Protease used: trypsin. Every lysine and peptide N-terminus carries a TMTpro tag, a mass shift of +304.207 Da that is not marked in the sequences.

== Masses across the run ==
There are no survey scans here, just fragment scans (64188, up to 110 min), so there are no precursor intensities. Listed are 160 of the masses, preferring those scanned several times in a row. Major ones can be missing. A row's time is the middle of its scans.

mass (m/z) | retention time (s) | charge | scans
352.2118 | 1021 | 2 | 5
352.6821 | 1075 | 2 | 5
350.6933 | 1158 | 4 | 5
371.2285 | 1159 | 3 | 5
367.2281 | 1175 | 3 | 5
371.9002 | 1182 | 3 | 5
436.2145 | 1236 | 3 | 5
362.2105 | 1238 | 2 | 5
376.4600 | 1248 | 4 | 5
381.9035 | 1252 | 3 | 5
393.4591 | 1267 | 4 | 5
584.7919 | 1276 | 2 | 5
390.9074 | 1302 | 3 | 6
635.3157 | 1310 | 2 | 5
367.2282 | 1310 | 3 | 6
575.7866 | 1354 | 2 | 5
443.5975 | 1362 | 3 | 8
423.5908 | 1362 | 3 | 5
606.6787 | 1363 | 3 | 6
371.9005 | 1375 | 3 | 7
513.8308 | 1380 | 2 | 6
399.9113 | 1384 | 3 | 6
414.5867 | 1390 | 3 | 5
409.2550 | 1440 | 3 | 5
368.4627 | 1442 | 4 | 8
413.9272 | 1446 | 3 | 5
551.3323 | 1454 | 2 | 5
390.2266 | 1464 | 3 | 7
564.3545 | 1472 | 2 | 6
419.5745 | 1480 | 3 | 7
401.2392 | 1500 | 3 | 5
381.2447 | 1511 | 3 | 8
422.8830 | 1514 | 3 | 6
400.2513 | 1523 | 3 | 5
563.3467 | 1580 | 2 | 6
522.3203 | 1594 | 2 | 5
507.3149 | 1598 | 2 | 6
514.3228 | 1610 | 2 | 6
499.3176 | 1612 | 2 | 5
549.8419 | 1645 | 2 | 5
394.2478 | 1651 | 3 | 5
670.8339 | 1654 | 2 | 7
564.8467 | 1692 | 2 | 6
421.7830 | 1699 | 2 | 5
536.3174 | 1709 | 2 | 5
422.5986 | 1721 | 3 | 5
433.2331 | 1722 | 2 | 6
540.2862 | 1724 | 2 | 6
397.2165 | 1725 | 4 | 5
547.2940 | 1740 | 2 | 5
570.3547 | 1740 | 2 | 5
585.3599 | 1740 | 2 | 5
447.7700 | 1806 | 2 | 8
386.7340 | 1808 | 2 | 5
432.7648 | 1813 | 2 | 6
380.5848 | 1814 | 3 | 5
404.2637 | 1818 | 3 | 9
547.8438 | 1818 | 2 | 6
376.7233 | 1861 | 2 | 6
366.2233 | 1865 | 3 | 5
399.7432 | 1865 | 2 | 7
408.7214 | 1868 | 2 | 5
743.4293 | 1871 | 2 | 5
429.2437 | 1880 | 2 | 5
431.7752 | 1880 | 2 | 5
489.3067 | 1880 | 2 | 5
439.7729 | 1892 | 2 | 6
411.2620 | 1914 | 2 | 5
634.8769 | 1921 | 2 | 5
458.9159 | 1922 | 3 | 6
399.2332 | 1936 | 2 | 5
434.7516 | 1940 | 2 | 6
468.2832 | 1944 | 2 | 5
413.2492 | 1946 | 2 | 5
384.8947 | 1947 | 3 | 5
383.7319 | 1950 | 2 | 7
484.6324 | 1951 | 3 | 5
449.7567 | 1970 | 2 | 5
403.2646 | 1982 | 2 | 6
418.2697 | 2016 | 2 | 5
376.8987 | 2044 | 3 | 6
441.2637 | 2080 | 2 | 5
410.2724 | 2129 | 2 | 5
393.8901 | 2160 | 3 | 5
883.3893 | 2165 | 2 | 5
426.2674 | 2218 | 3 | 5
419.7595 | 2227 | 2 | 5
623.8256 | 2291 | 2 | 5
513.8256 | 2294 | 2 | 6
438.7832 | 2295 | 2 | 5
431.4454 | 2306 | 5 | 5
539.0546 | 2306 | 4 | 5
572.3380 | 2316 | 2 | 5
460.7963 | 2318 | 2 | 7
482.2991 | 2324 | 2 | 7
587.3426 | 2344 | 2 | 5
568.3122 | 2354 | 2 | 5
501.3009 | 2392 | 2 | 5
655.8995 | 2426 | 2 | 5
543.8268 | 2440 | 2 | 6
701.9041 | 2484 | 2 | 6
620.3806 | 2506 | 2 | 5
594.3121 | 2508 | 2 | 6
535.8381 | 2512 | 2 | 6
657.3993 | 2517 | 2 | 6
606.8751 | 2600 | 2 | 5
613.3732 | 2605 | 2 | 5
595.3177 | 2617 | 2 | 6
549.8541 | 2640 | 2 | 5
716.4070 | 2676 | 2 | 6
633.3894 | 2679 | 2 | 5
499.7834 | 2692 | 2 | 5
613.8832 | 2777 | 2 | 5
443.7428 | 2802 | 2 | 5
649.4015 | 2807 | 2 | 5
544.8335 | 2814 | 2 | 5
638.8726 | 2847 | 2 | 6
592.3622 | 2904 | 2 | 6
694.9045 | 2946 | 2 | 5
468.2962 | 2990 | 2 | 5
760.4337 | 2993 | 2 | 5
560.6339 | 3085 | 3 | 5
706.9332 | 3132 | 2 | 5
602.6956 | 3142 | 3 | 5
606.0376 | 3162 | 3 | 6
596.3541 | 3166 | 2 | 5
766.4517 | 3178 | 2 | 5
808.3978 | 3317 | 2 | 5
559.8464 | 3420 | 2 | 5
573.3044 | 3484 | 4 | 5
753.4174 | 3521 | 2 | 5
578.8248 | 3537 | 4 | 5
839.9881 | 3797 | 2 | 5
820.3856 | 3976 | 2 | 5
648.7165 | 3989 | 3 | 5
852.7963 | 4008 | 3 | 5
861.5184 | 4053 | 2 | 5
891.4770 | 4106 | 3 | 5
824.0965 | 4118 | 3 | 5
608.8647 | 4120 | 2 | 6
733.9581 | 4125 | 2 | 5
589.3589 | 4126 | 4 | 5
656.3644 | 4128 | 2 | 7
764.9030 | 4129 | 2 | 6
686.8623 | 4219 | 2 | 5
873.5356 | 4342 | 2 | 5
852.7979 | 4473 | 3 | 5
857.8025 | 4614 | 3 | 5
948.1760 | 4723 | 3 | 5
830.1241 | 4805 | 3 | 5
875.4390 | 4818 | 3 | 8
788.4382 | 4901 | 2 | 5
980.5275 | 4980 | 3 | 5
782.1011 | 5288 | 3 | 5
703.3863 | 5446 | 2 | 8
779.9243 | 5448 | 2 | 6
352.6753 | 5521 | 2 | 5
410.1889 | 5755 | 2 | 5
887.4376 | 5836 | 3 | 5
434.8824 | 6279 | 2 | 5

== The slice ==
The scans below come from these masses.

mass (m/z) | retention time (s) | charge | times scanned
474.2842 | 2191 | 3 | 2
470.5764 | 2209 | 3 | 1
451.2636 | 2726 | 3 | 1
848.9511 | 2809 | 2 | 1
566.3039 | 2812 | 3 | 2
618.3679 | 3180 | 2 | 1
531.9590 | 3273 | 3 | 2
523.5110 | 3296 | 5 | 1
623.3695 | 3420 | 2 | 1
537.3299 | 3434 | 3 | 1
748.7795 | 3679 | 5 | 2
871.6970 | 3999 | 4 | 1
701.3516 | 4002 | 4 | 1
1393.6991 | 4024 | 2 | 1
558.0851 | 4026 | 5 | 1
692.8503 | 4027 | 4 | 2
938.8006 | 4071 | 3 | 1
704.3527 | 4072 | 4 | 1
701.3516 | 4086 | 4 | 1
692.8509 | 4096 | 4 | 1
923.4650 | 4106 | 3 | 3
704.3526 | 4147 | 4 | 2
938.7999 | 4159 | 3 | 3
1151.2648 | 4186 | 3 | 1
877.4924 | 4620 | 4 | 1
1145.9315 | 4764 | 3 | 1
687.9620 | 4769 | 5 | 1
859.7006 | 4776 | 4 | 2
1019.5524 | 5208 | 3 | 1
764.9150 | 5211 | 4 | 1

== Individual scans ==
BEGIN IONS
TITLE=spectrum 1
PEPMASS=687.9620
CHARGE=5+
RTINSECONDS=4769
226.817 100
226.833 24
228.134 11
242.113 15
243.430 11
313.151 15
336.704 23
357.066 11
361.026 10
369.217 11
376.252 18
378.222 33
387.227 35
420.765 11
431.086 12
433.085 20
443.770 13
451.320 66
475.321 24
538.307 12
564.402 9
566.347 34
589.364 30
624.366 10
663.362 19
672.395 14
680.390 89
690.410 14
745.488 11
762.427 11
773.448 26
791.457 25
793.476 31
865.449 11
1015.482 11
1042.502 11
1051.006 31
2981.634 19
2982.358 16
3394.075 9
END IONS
Peptide call: AVNTTLNGGEQWMHEGAIATGTVINDK
Estimated confidence: 0.90
Identified fragments:
451.320  y1+
566.347  y2+
680.390  y3+
793.476  y4+
376.252  b1+
475.321  b2+
589.364  b3+
690.410  b4+
791.457  b5+
1015.482  b16++
1051.006  b17++
663.362  y3-NH3+
672.395  b4-H2O+
773.448  b5-H2O+
1042.502  b17-NH3++
228.134  int LN

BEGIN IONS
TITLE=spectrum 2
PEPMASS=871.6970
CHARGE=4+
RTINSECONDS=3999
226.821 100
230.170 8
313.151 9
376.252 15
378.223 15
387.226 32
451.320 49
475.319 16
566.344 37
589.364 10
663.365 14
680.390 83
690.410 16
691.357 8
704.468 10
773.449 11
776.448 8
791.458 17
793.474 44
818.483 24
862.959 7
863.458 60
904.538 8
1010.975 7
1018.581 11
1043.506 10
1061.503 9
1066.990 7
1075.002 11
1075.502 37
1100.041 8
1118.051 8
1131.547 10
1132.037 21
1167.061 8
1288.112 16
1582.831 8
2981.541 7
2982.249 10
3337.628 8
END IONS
Against scan 1, this peptide measures about 47.99 Da heavier. Recurring here: that scan's b2+, b3+, b4+, b5+, y1+, y2+, y3+ and y4+. Moved by the same mass, divided by the ion's charge: that scan's b17++ to 1075.002.
Peptide call: AVNTTLNGGEQW[Dioxidation]M[Oxidation]HEGAIATGTVINDK
Estimated confidence: 0.70
Also possible: AVNTTLNGGEQW[Dioxidation]MH[Oxidation]EGAIATGTVINDK, 0.10; another sequence or form, 0.20
Positional isomers that this scan does not fully resolve.
Identified fragments (top candidate):
451.320  y1+
566.344  y2+
680.390  y3+
793.474  y4+
376.252  b1+
475.319  b2+
589.364  b3+
690.410  b4+
791.458  b5+
904.538  b6+
1018.581  b7+
1010.975  b15++
1075.002  b17++
1131.547  b18++
1167.061  b19++
663.365  y3-NH3+
776.448  y4-NH3+
773.449  b5-H2O+
1288.112  b22-NH3++

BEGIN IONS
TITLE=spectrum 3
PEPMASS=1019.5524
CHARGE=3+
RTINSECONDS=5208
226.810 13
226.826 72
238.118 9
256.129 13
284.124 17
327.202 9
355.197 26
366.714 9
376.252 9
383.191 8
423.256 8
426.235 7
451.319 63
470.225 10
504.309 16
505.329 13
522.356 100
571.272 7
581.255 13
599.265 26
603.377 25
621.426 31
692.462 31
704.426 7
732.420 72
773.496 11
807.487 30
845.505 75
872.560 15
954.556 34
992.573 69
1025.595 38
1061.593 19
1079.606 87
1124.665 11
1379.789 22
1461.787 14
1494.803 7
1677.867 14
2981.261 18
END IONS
Peptide call: AQVEIFSPEGVTDPSAVAFDAVAK
Estimated confidence: 0.99
Identified fragments:
451.319  y1+
522.356  y2+
621.426  y3+
692.462  y4+
807.487  y5+
954.556  y6+
1025.595  y7+
1124.665  y8+
1379.789  y11+
1494.803  y12+
376.252  b1+
504.309  b2+
603.377  b3+
732.420  b4+
845.505  b5+
992.573  b6+
1079.606  b7+
1461.787  b11+
1677.867  b13+
505.329  y2-NH3+
1061.593  b7-H2O+
704.426  a4+
238.118  int PSA-H2O
256.129  int PSA
284.124  int PEG
355.197  int PSAV
383.191  int PEGV
426.235  int PSAVA
599.265  int PEGVTD

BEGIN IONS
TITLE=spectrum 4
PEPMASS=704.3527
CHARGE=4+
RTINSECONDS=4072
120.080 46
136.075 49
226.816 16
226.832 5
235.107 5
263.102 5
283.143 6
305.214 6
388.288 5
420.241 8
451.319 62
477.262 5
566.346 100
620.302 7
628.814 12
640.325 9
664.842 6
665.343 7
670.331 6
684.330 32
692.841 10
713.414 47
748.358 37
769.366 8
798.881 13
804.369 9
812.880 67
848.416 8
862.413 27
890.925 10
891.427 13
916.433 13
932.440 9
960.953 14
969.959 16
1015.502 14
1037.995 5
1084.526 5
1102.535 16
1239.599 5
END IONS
Peptide call: DGYT[Formyl]FVSHQQEVGTGYFDK
Estimated confidence: 0.90
Identified fragments:
451.319  y1+
566.346  y2+
713.414  y3+
420.241  b1+
477.262  b2+
640.325  b3+
769.366  b4+
916.433  b5+
1015.502  b6+
1102.535  b7+
1239.599  b8+
620.302  b8++
684.330  b9++
748.358  b10++
812.880  b11++
862.413  b12++
890.925  b13++
969.959  b15++
848.416  y12-NH3++
1084.526  b7-H2O+
804.369  b11-NH3++
932.440  b14-H2O++
960.953  b15-H2O++
235.107  int FD-CO
263.102  int FD
120.080  Imm-F
136.075  Imm-Y
305.214  cleaved tag
891.427  b13++ 13C

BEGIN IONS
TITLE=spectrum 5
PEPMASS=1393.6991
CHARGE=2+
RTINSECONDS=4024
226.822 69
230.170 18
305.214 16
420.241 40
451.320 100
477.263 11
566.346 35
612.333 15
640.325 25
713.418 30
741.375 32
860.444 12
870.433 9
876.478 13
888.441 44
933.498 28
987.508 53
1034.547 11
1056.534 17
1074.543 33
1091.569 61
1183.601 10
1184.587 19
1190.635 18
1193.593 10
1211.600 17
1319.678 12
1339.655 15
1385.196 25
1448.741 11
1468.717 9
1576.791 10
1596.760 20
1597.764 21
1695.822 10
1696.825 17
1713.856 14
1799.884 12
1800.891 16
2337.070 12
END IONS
Against scan 4, this peptide measures about 28.00 Da lighter. The peaks in common include that scan's b1+, b2+, b3+, y1+, y2+ and y3+. Moved by the same mass: that scan's b4+ to 741.375, b5+ to 888.441, b6+ to 987.508, b7+ to 1074.543, b8+ to 1211.600.
Peptide call: DGYTFVSHQQEVGTGYFDK
Estimated confidence: 0.99
Identified fragments:
451.320  y1+
566.346  y2+
713.418  y3+
876.478  y4+
933.498  y5+
1034.547  y6+
1091.569  y7+
1190.635  y8+
1319.678  y9+
1799.884  y13+
420.241  b1+
477.263  b2+
640.325  b3+
741.375  b4+
888.441  b5+
987.508  b6+
1074.543  b7+
1211.600  b8+
1339.655  b9+
1596.760  b11+
1695.822  b12+
870.433  b5-H2O+
1056.534  b7-H2O+
1193.593  b8-H2O+
612.333  a3+
860.444  a5+
1183.601  a8+
1385.196  precursor-NH3++
305.214  cleaved tag
1597.764  b11+ 13C
1696.825  b12+ 13C
1800.891  y13+ 13C

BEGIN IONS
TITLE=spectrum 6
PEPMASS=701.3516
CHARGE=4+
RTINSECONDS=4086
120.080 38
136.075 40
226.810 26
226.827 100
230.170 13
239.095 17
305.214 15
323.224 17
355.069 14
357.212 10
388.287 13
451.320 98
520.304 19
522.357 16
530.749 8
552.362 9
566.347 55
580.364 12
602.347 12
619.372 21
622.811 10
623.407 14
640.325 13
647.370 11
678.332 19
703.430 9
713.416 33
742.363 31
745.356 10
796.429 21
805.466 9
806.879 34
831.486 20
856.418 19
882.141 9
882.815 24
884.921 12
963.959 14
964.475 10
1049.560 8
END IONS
Relative to scan 5, this peptide measures about 15.99 Da heavier. Shared peaks include that scan's b3+, y1+, y2+ and y3+.
Peptide call: DGYTFVSH[Oxidation]QQEVGTGYFDK
Estimated confidence: 0.65
Also possible: another sequence or form, 0.35
Identified fragments:
451.320  y1+
566.347  y2+
713.416  y3+
357.212  y3++
640.325  b3+
678.332  b9++
742.363  b10++
806.879  b11++
856.418  b12++
884.921  b13++
963.959  b15++
120.080  Imm-F
136.075  Imm-Y
305.214  cleaved tag

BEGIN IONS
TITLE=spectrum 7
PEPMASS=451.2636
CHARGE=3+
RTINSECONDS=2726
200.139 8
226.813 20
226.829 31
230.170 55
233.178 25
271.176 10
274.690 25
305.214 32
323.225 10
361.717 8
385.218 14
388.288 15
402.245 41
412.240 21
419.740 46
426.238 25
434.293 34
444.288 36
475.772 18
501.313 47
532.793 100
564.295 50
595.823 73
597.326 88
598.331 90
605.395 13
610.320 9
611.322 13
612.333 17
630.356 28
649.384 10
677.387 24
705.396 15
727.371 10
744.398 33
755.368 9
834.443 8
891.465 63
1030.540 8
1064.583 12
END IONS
Peptide call: RFNEVNIR
Estimated confidence: 0.99
Identified fragments:
402.245  y3+
501.313  y4+
630.356  y5+
744.398  y6+
891.465  y7+
361.717  b3++
426.238  b4++
475.772  b5++
1064.583  b6+
532.793  b6++
271.176  y2-NH3+
385.218  y3-NH3+
727.371  y6-NH3+
705.396  b3-NH3+
834.443  b4-NH3+
305.214  cleaved tag

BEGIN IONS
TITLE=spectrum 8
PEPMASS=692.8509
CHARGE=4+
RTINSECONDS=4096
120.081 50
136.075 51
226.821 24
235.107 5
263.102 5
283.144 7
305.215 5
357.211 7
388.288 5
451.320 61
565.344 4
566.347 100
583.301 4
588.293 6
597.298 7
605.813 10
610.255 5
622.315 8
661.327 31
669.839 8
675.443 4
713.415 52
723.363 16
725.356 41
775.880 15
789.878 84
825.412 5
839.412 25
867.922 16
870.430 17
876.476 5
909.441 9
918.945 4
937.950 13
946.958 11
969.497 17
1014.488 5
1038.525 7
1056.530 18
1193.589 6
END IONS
Against scan 5, this peptide measures about 18.01 Da lighter. The peaks in common include that scan's y1+, y2+, y3+ and y4+. Moved by the same mass: scan 5's b3+ to 622.315, b4+ to 723.363, b5+ to 870.430, b6+ to 969.497, b7+ to 1056.530.
Peptide call: D[Dehydrated]GYTFVSHQQEVGTGYFDK
Estimated confidence: 0.80
Also possible: DGYT[Dehydrated]FVSHQQEVGTGYFDK, 0.05; another sequence or form, 0.15
Positional isomers that this scan does not fully resolve.
Identified fragments (top candidate):
451.320  y1+
566.347  y2+
713.415  y3+
357.211  y3++
876.476  y4+
622.315  b3+
723.363  b4+
870.430  b5+
969.497  b6+
1056.530  b7+
1193.589  b8+
597.298  b8++
661.327  b9++
725.356  b10++
789.878  b11++
839.412  b12++
867.922  b13++
946.958  b15++
1038.525  b7-H2O+
588.293  b8-H2O++
909.441  b14-H2O++
937.950  b15-H2O++
235.107  int FD-CO
263.102  int FD
120.081  Imm-F
136.075  Imm-Y
305.215  cleaved tag

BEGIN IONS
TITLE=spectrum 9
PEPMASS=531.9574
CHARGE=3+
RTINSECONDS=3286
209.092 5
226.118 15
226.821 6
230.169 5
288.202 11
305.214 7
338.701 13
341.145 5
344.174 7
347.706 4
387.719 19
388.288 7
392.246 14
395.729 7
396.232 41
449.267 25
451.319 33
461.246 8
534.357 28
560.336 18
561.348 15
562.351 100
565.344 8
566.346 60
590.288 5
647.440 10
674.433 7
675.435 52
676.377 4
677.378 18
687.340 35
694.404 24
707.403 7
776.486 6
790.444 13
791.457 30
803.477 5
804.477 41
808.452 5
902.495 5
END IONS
Peptide call: SPAFTVPESAQR
Estimated confidence: 0.99
Identified fragments:
461.246  y4+
590.288  y5+
687.340  y6+
344.174  y6++
392.246  b1+
560.336  b3+
707.403  b4+
808.452  b5+
790.444  b5-H2O+
305.214  cleaved tag
Looks chimeric with: SGLIEPQDK, 3+, precursor 532.31. Ions: b2+ 449.267, y1+ 451.319, b3+ 562.351, y2+ 566.346, b4+ 675.435, y3+ 694.404, y4+ 791.457, b5+ 804.477

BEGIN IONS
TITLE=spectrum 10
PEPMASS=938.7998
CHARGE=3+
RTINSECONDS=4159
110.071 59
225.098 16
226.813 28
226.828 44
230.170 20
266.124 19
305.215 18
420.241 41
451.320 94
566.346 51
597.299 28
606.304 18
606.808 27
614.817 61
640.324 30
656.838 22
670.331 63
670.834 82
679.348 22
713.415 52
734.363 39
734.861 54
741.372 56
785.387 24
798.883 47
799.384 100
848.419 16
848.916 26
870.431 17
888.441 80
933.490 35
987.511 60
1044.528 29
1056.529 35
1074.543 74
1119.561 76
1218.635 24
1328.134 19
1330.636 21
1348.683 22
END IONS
The same neutral mass as scan 4, in a different charge state. A modification may sit on another residue here, which would move the fragments between the two sites. The peaks in common include that scan's b1+, b3+, y1+, y2+ and y3+.
Peptide call: DGYTFVSHQQEVGT[Formyl]GYFDK
Estimated confidence: 0.90
Identified fragments:
451.320  y1+
566.346  y2+
713.415  y3+
933.490  y5+
1119.561  y7+
1218.635  y8+
420.241  b1+
640.324  b3+
741.372  b4+
888.441  b5+
987.511  b6+
1074.543  b7+
606.304  b8++
670.331  b9++
734.363  b10++
798.883  b11++
848.419  b12++
1044.528  y6-H2O+
1330.636  y9-NH3+
870.431  b5-H2O+
1056.529  b7-H2O+
597.299  b8-H2O++
225.098  int SH
266.124  int HQ
110.071  Imm-H
305.215  cleaved tag
606.808  b8++ 13C
670.834  b9++ 13C
734.861  b10++ 13C
848.916  b12++ 13C

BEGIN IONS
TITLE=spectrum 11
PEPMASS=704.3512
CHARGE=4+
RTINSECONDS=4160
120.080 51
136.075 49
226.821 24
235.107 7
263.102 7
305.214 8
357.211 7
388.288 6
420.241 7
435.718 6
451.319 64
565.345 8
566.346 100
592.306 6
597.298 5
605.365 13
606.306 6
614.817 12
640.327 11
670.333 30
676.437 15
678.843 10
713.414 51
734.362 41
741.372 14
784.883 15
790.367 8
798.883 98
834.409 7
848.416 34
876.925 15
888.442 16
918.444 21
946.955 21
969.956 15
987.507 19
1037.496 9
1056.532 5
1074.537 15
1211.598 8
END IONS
Same neutral mass as scan 10, at another charge and at about the same time. The peaks in common include that scan's b8++, b9++, b10++, b11++, b12++, y1+, y2+ and y3+.
Peptide call: DGYTFVSHQQEVGT[Formyl]GYFDK
Estimated confidence: 0.85
Also possible: another sequence or form, 0.15
Identified fragments:
451.319  y1+
566.346  y2+
713.414  y3+
357.211  y3++
420.241  b1+
640.327  b3+
741.372  b4+
888.442  b5+
987.507  b6+
1074.537  b7+
1211.598  b8+
606.306  b8++
670.333  b9++
734.362  b10++
798.883  b11++
848.416  b12++
876.925  b13++
969.956  b15++
1056.532  b7-H2O+
597.298  b8-H2O++
790.367  b11-NH3++
235.107  int FD-CO
263.102  int FD
120.080  Imm-F
136.075  Imm-Y
305.214  cleaved tag

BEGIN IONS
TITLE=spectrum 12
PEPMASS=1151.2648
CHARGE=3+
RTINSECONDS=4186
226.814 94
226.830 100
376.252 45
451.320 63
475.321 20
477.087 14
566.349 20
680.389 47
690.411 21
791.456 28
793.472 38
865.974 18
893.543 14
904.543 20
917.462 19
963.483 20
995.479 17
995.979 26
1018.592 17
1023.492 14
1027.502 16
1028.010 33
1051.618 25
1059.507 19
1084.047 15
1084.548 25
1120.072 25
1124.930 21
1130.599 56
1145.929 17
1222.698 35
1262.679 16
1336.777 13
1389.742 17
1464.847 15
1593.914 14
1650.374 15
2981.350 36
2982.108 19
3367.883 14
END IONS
Relative to scan 1, the neutral mass is about 16.00 Da heavier. The peaks in common include that scan's b1+, b2+, b4+, b5+, y1+, y2+, y3+ and y4+. Shifted by that mass, divided by the ion's charge: scan 1's b16++ to 1023.492.
Peptide call: AVNTTLNGGEQWM[Oxidation]HEGAIATGTVINDK
Estimated confidence: 0.99
Identified fragments:
451.320  y1+
566.349  y2+
680.389  y3+
793.472  y4+
1222.698  y9+
376.252  b1+
475.321  b2+
690.411  b4+
791.456  b5+
904.543  b6+
1018.592  b7+
1389.742  b11+
1023.492  b16++

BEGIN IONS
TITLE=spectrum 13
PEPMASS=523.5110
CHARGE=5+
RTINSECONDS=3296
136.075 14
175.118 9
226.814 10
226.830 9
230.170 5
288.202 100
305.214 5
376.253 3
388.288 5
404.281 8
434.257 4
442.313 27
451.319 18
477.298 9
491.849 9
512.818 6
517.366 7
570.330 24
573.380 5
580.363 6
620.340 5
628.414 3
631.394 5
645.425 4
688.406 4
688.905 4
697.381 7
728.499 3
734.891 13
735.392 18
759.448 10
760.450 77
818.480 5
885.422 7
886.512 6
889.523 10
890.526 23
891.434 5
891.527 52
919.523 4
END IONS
Peptide call: ESKADVDDYVKK
Estimated confidence: 0.99
Identified fragments:
451.319  y1+
442.313  y2++
491.849  y3++
573.380  y4++
688.406  y6++
434.257  b1+
477.298  b3++
512.818  b4++
570.330  b5++
734.891  b8++
136.075  Imm-Y
305.214  cleaved tag
688.905  y6++ 13C
735.392  b8++ 13C

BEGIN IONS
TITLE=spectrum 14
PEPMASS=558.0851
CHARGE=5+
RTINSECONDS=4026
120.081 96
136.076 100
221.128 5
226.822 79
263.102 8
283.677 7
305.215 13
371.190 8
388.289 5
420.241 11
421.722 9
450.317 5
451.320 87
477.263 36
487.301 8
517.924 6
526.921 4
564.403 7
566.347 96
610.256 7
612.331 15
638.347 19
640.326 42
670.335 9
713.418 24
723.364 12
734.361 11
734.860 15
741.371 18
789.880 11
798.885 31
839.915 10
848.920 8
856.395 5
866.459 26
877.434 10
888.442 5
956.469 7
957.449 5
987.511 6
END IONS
Same neutral mass as scan 5, in a different charge state and at about the same time. Recurring here: that scan's b2+, b3+, b4+, b5+, b6+, y1+, y2+ and y3+.
Peptide call: DGYTFVSHQQEVGTGYFDK
Estimated confidence: 0.99
Identified fragments:
451.320  y1+
566.347  y2+
283.677  y2++
713.418  y3+
420.241  b1+
477.263  b2+
640.326  b3+
741.371  b4+
888.442  b5+
987.511  b6+
670.335  b9++
734.361  b10++
798.885  b11++
723.364  b4-H2O+
789.880  b11-H2O++
612.331  a3+
263.102  int FD
120.081  Imm-F
136.076  Imm-Y
305.215  cleaved tag
734.860  b10++ 13C

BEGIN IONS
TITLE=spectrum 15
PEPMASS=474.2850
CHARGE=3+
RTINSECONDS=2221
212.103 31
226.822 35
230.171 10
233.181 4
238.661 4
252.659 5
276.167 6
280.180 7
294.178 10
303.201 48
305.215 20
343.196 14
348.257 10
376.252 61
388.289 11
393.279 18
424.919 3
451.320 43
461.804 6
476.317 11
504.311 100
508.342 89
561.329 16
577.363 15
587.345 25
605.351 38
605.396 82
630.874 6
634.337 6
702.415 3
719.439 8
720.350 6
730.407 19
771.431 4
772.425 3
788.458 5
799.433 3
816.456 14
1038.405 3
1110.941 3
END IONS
Peptide call: AQTPNPGK
Estimated confidence: 0.99
Identified fragments:
451.320  y1+
508.342  y2+
605.396  y3+
303.201  y3++
719.439  y4+
376.252  b1+
504.311  b2+
702.415  b4+
816.456  b5+
587.345  b3-H2O+
799.433  b5-NH3+
348.257  a1+
476.317  a2+
577.363  a3+
788.458  a5+
212.103  int PN
305.215  cleaved tag

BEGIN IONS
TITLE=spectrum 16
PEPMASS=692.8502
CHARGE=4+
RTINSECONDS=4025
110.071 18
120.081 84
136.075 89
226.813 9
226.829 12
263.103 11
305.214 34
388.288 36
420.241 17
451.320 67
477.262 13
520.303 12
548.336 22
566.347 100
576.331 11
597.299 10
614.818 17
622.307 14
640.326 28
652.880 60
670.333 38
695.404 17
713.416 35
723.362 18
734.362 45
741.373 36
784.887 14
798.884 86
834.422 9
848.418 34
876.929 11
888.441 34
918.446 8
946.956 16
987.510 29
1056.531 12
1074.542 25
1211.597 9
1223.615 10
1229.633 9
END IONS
Relative to scan 5, the neutral mass is about 18.01 Da lighter. Shared peaks include scan 5's b4+, b5+, b6+, b7+, b8+, y1+, y2+ and y3+.
Peptide call: DGYTFVSHQQEVGT[Dehydrated]GYFDK
Estimated confidence: 0.90
Identified fragments:
451.320  y1+
566.347  y2+
713.416  y3+
420.241  b1+
477.262  b2+
640.326  b3+
741.373  b4+
888.441  b5+
987.510  b6+
1074.542  b7+
1211.597  b8+
670.333  b9++
734.362  b10++
798.884  b11++
848.418  b12++
876.929  b13++
918.446  b14++
946.956  b15++
548.336  y2-H2O+
695.404  y3-H2O+
723.362  b4-H2O+
1056.531  b7-H2O+
597.299  b8-H2O++
263.103  int FD
110.071  Imm-H
120.081  Imm-F
136.075  Imm-Y
305.214  cleaved tag

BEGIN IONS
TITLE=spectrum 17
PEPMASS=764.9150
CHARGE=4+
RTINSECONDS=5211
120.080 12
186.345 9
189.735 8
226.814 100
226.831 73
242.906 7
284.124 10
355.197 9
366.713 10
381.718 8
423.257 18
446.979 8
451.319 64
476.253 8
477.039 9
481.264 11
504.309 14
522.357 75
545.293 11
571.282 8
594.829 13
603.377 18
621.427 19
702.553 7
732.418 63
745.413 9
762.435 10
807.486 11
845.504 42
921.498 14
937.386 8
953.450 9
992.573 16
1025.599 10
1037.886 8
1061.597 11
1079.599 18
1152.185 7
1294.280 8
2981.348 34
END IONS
The same neutral mass as scan 3, at another charge and at about the same time. The peaks in common include scan 3's b5+, b6+, b7+, y1+, y2+, y3+, y5+ and y7+.
Peptide call: AQVEIFSPEGVTDPSAVAFDAVAK
Estimated confidence: 0.90
Identified fragments:
451.319  y1+
522.357  y2+
621.427  y3+
807.486  y5+
1025.599  y7+
504.309  b2+
603.377  b3+
732.418  b4+
845.504  b5+
992.573  b6+
1079.599  b7+
1061.597  b7-H2O+
284.124  int PEG
355.197  int PSAV
120.080  Imm-F

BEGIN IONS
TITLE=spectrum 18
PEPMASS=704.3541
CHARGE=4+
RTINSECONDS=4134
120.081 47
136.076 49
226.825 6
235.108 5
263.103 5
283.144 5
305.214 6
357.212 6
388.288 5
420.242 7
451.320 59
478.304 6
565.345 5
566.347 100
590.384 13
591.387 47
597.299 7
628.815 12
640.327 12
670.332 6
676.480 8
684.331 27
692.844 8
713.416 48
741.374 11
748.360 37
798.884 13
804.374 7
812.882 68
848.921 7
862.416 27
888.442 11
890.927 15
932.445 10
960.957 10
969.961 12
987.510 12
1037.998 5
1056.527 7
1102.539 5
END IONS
Same precursor as scan 4. A modification may sit on another residue here, which would move the fragments between the two sites. Recurring here: scan 4's b10++, b11++, b12++, b13++, b15++, y1+, y2+ and y3+.
Peptide call: DGYTFVS[Formyl]HQQEVGTGYFDK
Estimated confidence: 0.85
Also possible: another sequence or form, 0.15
Identified fragments:
451.320  y1+
566.347  y2+
713.416  y3+
357.212  y3++
420.242  b1+
640.327  b3+
741.374  b4+
888.442  b5+
987.510  b6+
1102.539  b7+
684.331  b9++
748.360  b10++
812.882  b11++
862.416  b12++
890.927  b13++
969.961  b15++
804.374  b11-NH3++
932.445  b14-H2O++
960.957  b15-H2O++
235.108  int FD-CO
263.103  int FD
120.081  Imm-F
136.076  Imm-Y
305.214  cleaved tag

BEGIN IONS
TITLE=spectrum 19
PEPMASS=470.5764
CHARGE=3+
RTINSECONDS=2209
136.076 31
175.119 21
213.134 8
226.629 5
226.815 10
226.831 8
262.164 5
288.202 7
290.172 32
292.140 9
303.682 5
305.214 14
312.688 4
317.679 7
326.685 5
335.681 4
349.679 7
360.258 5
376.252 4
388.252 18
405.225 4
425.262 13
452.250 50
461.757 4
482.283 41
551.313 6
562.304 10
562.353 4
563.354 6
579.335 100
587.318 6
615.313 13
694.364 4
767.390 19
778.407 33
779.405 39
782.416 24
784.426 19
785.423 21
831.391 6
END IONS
Peptide call: M[Oxidation]YTDPGHIR
Estimated confidence: 0.99
Identified fragments:
175.119  y1+
288.202  y2+
425.262  y3+
213.134  y3++
482.283  y4+
579.335  y5+
290.172  y5++
694.364  y6+
452.250  b1+
615.313  b2+
831.391  b4+
562.304  y5-NH3+
551.313  b2-CH4SO+
767.390  b4-CH4SO+
587.318  a2+
292.140  int PGH
405.225  int PGHI
136.076  Imm-Y
305.214  cleaved tag

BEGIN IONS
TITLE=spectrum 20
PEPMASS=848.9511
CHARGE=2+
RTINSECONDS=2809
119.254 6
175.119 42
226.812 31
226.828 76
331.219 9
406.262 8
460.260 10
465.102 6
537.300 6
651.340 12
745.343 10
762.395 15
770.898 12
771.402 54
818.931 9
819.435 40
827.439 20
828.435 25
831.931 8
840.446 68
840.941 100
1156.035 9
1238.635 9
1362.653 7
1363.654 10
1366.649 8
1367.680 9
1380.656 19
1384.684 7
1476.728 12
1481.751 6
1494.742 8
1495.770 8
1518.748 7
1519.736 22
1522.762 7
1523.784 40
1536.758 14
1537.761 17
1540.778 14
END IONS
Peptide call: TMNLGTVSEERR
Estimated confidence: 0.99
Identified fragments:
175.119  y1+
331.219  y2+
460.260  y3+
406.262  b1+
537.300  b2+
651.340  b3+
1522.762  b11+
840.446  precursor-NH3++
840.941  precursor-NH3++ 13C

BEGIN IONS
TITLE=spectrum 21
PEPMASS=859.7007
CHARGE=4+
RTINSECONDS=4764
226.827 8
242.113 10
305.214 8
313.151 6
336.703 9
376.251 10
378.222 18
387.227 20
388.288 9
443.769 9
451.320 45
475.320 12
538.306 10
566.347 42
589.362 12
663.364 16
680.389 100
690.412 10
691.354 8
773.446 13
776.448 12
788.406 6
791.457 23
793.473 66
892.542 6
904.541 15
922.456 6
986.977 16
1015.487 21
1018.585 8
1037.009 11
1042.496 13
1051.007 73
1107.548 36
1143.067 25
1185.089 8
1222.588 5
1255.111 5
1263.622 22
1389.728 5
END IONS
The same neutral mass as scan 1, at another charge and at about the same time. The peaks in common include scan 1's b4+, b5+, b16++, b17++, y1+, y2+, y3+ and y4+.
Peptide call: AVNTTLNGGEQWMHEGAIATGTVINDK
Estimated confidence: 0.99
Identified fragments:
451.320  y1+
566.347  y2+
680.389  y3+
793.473  y4+
892.542  y5+
376.251  b1+
475.320  b2+
589.362  b3+
690.412  b4+
791.457  b5+
904.541  b6+
1018.585  b7+
1389.728  b11+
922.456  b14++
986.977  b15++
1015.487  b16++
1051.007  b17++
1107.548  b18++
1143.067  b19++
663.364  y3-NH3+
776.448  y4-NH3+
773.446  b5-H2O+
1042.496  b17-NH3++
1185.089  b20-NH3++
1263.622  b22-H2O++
305.214  cleaved tag

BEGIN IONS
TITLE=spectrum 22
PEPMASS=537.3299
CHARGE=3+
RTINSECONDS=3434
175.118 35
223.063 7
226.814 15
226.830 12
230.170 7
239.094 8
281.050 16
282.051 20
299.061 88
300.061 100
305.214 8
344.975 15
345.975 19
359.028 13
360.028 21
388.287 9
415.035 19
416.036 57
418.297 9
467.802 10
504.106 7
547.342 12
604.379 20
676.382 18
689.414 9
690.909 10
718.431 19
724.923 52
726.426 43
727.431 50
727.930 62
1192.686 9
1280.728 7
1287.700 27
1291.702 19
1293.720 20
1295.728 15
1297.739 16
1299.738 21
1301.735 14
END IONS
Peptide call: LEEVKLDR
Estimated confidence: 0.90
Identified fragments:
175.118  y1+
467.802  y5++
1192.686  y7+
418.297  b1+
547.342  b2+
676.382  b3+
604.379  b5++
718.431  b7++
305.214  cleaved tag

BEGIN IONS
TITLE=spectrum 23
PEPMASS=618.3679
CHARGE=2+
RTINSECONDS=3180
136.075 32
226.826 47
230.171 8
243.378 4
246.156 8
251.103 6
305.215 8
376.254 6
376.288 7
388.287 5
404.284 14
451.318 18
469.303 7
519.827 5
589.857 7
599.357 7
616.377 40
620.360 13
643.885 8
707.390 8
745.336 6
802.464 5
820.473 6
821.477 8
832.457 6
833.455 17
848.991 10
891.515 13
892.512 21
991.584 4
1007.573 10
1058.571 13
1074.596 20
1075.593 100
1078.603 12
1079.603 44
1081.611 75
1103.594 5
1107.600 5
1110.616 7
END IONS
Peptide call: VTDSLAVAR
Estimated confidence: 0.99
Identified fragments:
246.156  y2+
616.377  y6+
832.457  y8+
404.284  b1+
620.360  b3+
707.390  b4+
820.473  b5+
891.515  b6+
599.357  y6-NH3+
802.464  b5-H2O+
376.288  a1+
305.215  cleaved tag

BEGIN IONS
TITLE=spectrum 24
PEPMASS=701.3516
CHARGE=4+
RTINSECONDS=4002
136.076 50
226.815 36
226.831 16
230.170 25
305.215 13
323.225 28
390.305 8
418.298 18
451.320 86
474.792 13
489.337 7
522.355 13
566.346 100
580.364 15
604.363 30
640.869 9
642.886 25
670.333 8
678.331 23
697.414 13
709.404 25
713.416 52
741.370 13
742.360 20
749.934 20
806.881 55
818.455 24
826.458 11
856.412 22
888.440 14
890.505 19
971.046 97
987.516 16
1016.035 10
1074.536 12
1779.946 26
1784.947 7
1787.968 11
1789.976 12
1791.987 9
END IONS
Compared with scan 14, the neutral mass is about 15.99 Da heavier. Recurring here: scan 14's b4+, b5+, b6+, y1+, y2+ and y3+. Shifted by that mass, divided by the ion's charge: scan 14's b9++ to 678.331, b10++ to 742.360, b11++ to 806.881.
Peptide call: DGYTFVSH[Oxidation]QQEVGTGYFDK
Estimated confidence: 0.70
Also possible: another sequence or form, 0.30
Identified fragments:
451.320  y1+
566.346  y2+
713.416  y3+
741.370  b4+
888.440  b5+
987.516  b6+
1074.536  b7+
678.331  b9++
742.360  b10++
806.881  b11++
856.412  b12++
136.076  Imm-Y
305.215  cleaved tag

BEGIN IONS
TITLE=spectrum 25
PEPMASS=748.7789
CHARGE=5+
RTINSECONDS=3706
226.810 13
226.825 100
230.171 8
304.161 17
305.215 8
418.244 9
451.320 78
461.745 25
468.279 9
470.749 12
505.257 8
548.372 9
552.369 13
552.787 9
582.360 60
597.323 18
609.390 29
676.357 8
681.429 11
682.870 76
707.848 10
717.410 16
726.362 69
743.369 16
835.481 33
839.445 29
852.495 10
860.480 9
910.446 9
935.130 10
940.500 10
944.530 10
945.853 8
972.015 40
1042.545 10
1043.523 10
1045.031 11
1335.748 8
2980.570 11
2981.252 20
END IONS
Peptide call: unassigned

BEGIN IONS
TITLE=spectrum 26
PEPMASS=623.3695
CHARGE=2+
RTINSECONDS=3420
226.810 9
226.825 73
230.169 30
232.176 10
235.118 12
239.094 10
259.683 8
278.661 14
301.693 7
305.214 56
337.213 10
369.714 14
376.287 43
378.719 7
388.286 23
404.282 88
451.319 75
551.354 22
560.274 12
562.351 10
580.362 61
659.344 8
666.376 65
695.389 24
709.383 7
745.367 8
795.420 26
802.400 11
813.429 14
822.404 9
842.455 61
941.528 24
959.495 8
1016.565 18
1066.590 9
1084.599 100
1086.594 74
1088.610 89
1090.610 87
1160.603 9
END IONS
Peptide call: unassigned

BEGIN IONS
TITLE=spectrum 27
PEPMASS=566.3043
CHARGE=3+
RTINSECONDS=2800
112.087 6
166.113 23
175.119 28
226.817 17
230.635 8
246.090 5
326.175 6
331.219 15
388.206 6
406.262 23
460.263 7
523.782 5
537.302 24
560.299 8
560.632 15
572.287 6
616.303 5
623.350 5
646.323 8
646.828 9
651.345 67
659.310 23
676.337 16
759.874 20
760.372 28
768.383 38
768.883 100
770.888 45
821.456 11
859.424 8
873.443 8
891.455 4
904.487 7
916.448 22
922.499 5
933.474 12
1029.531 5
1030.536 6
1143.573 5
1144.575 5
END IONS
Same neutral mass as scan 20, at another charge and at about the same time. Shared peaks include that scan's b1+, b2+, b3+, y1+, y2+ and y3+.
Peptide call: TMNLGTVSEERR
Estimated confidence: 0.99
Identified fragments:
175.119  y1+
331.219  y2+
166.113  y2++
460.263  y3+
230.635  y3++
676.337  y5+
388.206  y6++
933.474  y8+
523.782  y9++
646.323  y11++
406.262  b1+
537.302  b2+
651.345  b3+
821.456  b5+
922.499  b6+
659.310  y5-NH3+
859.424  y7-NH3+
916.448  y8-NH3+
1029.531  y9-NH3+
1143.573  y10-NH3+
904.487  b6-H2O+
623.350  a3+
560.299  precursor-H2O+++
560.632  precursor-NH3+++
246.090  int MN
112.087  Imm-R-NH3
646.828  y11++ 13C
1030.536  y9-NH3+ 13C
1144.575  y10-NH3+ 13C

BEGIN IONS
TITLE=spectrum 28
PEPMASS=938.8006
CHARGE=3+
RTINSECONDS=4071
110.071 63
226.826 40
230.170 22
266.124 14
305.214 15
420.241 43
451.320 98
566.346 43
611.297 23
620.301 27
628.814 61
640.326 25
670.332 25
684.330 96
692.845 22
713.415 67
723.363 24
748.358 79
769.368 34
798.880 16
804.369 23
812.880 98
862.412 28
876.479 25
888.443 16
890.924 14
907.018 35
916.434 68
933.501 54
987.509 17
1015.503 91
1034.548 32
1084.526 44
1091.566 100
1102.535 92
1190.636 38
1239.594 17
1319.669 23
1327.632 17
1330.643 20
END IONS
The same neutral mass as scan 4, in a different charge state and at about the same time. Recurring here: that scan's b9++, b10++, b11++, b12++, b13++, y1+, y2+ and y3+.
Peptide call: DGYT[Formyl]FVSHQQEVGTGYFDK
Estimated confidence: 0.80
Also possible: DGYTFVS[Formyl]HQQEVGTGYFDK, 0.10
Positional isomers that this scan does not fully resolve.
Identified fragments (top candidate):
451.320  y1+
566.346  y2+
713.415  y3+
876.479  y4+
933.501  y5+
1034.548  y6+
1091.566  y7+
1190.636  y8+
1319.669  y9+
420.241  b1+
640.326  b3+
769.368  b4+
916.434  b5+
1015.503  b6+
1102.535  b7+
1239.594  b8+
620.301  b8++
684.330  b9++
748.358  b10++
812.880  b11++
862.412  b12++
890.924  b13++
1084.526  b7-H2O+
611.297  b8-H2O++
804.369  b11-NH3++
888.443  a5+
987.509  a6+
266.124  int HQ
110.071  Imm-H
305.214  cleaved tag

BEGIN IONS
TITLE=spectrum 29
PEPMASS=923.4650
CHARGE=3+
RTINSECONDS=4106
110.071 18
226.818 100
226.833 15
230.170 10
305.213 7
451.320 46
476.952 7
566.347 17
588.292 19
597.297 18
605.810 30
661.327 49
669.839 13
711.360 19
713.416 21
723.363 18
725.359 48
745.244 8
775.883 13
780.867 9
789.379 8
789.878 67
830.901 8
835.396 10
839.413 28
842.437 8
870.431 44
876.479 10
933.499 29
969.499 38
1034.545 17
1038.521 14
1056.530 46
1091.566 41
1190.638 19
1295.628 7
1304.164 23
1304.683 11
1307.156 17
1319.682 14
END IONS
Peptide call: DGYT[Dehydrated]FVSHQQEVGTGYFDK
Estimated confidence: 0.45
Also possible: D[Dehydrated]GYTFVSHQQEVGTGYFDK, 0.40; another sequence or form, 0.15
Positional isomers that this scan does not fully resolve.
Identified fragments (top candidate):
451.320  y1+
566.347  y2+
713.416  y3+
876.479  y4+
933.499  y5+
1034.545  y6+
1091.566  y7+
1190.638  y8+
1319.682  y9+
723.363  b4+
870.431  b5+
969.499  b6+
1056.530  b7+
597.297  b8++
661.327  b9++
725.359  b10++
789.878  b11++
839.413  b12++
1038.521  b7-H2O+
588.292  b8-H2O++
780.867  b11-H2O++
830.901  b12-NH3++
842.437  a5+
110.071  Imm-H
305.213  cleaved tag

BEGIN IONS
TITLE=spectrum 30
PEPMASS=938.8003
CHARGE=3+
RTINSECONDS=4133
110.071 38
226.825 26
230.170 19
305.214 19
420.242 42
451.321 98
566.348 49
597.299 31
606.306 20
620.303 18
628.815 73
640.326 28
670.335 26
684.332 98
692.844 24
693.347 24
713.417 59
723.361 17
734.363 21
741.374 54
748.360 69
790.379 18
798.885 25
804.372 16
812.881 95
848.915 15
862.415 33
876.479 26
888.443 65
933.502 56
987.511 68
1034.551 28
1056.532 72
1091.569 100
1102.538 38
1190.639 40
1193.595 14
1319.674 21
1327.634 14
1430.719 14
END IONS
Same precursor as scan 10 and at about the same time. A modification may sit on another residue here, which would move the fragments between the two sites. Shared peaks include scan 10's b3+, b4+, b5+, b6+, y1+, y2+, y3+ and y5+.
Peptide call: DGYTFVS[Formyl]HQQEVGTGYFDK
Estimated confidence: 0.85
Also possible: another sequence or form, 0.15
Identified fragments:
451.321  y1+
566.348  y2+
713.417  y3+
876.479  y4+
933.502  y5+
1034.551  y6+
1091.569  y7+
1190.639  y8+
1319.674  y9+
420.242  b1+
640.326  b3+
741.374  b4+
888.443  b5+
987.511  b6+
1102.538  b7+
620.303  b8++
684.332  b9++
748.360  b10++
812.881  b11++
862.415  b12++
1430.719  y10-NH3+
723.361  b4-H2O+
804.372  b11-NH3++
110.071  Imm-H
305.214  cleaved tag

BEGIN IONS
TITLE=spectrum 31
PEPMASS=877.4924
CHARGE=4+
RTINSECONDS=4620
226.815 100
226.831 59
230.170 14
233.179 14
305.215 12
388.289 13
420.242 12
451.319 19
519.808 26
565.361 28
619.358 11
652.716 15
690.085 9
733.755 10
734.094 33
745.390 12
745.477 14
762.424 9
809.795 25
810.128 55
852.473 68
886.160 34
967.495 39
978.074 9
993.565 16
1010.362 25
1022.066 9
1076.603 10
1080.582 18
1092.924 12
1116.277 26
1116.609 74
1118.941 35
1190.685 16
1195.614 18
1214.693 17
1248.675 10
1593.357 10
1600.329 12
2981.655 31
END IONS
Peptide call: DAKDQAGIDKIMIDLDGTENK
Estimated confidence: 0.99
Identified fragments:
451.319  y1+
565.361  y2+
852.473  y5+
967.495  y6+
1080.582  y7+
1195.614  y8+
420.242  b1+
519.808  b4++
619.358  b6++
978.074  b10++
690.085  b11+++
733.755  b12+++
809.795  b14+++
305.215  cleaved tag
810.128  b14+++ 13C

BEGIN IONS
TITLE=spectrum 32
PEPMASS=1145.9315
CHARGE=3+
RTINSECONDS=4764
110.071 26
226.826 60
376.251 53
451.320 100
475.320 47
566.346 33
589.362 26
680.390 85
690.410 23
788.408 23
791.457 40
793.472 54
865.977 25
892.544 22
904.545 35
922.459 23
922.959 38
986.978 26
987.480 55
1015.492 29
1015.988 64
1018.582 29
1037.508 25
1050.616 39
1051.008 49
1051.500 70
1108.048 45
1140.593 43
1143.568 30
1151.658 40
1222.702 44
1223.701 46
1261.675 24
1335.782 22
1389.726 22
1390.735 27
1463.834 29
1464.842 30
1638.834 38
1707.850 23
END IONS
Same neutral mass as scan 1, at another charge and at about the same time. The peaks in common include that scan's b4+, b5+, b16++, b17++, y1+, y2+, y3+ and y4+.
Peptide call: AVNTTLNGGEQWMHEGAIATGTVINDK
Estimated confidence: 0.99
Identified fragments:
451.320  y1+
566.346  y2+
680.390  y3+
793.472  y4+
892.544  y5+
1050.616  y7+
1151.658  y8+
1222.702  y9+
1335.782  y10+
1463.834  y12+
376.251  b1+
475.320  b2+
589.362  b3+
690.410  b4+
791.457  b5+
904.545  b6+
1018.582  b7+
1261.675  b10+
1389.726  b11+
922.459  b14++
986.978  b15++
1015.492  b16++
1051.008  b17++
1143.568  y18-H2O++
110.071  Imm-H
922.959  b14++ 13C
987.480  b15++ 13C
1015.988  b16++ 13C
1051.500  b17++ 13C
1223.701  y9+ 13C
1390.735  b11+ 13C
1464.842  y12+ 13C

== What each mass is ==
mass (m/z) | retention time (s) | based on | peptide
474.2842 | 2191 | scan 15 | AQTPNPGK
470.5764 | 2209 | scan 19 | M[Oxidation]YTDPGHIR
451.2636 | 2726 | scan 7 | RFNEVNIR
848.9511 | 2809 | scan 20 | TMNLGTVSEERR
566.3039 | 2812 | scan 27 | TMNLGTVSEERR
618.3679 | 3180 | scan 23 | VTDSLAVAR
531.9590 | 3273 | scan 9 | SPAFTVPESAQR
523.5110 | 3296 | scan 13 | ESKADVDDYVKK
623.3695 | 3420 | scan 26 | unlabelled
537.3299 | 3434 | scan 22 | LEEVKLDR
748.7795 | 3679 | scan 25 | unlabelled
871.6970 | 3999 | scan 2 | AVNTTLNGGEQW[Dioxidation]M[Oxidation]HEGAIATGTVINDK (uncertain)
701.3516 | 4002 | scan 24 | DGYTFVSH[Oxidation]QQEVGTGYFDK (uncertain)
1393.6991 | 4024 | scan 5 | DGYTFVSHQQEVGTGYFDK
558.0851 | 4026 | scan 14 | DGYTFVSHQQEVGTGYFDK
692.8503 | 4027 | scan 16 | DGYTFVSHQQEVGT[Dehydrated]GYFDK
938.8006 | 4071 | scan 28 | DGYT[Formyl]FVSHQQEVGTGYFDK (site uncertain)
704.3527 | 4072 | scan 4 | DGYT[Formyl]FVSHQQEVGTGYFDK
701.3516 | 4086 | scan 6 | DGYTFVSH[Oxidation]QQEVGTGYFDK (uncertain)
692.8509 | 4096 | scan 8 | D[Dehydrated]GYTFVSHQQEVGTGYFDK (site uncertain)
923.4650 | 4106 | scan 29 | DGYT[Dehydrated]FVSHQQEVGTGYFDK (site uncertain)
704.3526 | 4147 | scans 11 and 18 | DGYTFVS[Formyl]HQQEVGTGYFDK
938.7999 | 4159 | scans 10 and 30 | DGYTFVSHQQEVGT[Formyl]GYFDK
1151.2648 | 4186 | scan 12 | AVNTTLNGGEQWM[Oxidation]HEGAIATGTVINDK
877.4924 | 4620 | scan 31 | DAKDQAGIDKIMIDLDGTENK
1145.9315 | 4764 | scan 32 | AVNTTLNGGEQWMHEGAIATGTVINDK
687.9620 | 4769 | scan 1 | AVNTTLNGGEQWMHEGAIATGTVINDK
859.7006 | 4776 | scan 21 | AVNTTLNGGEQWMHEGAIATGTVINDK
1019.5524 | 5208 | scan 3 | AQVEIFSPEGVTDPSAVAFDAVAK
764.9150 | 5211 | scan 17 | AQVEIFSPEGVTDPSAVAFDAVAK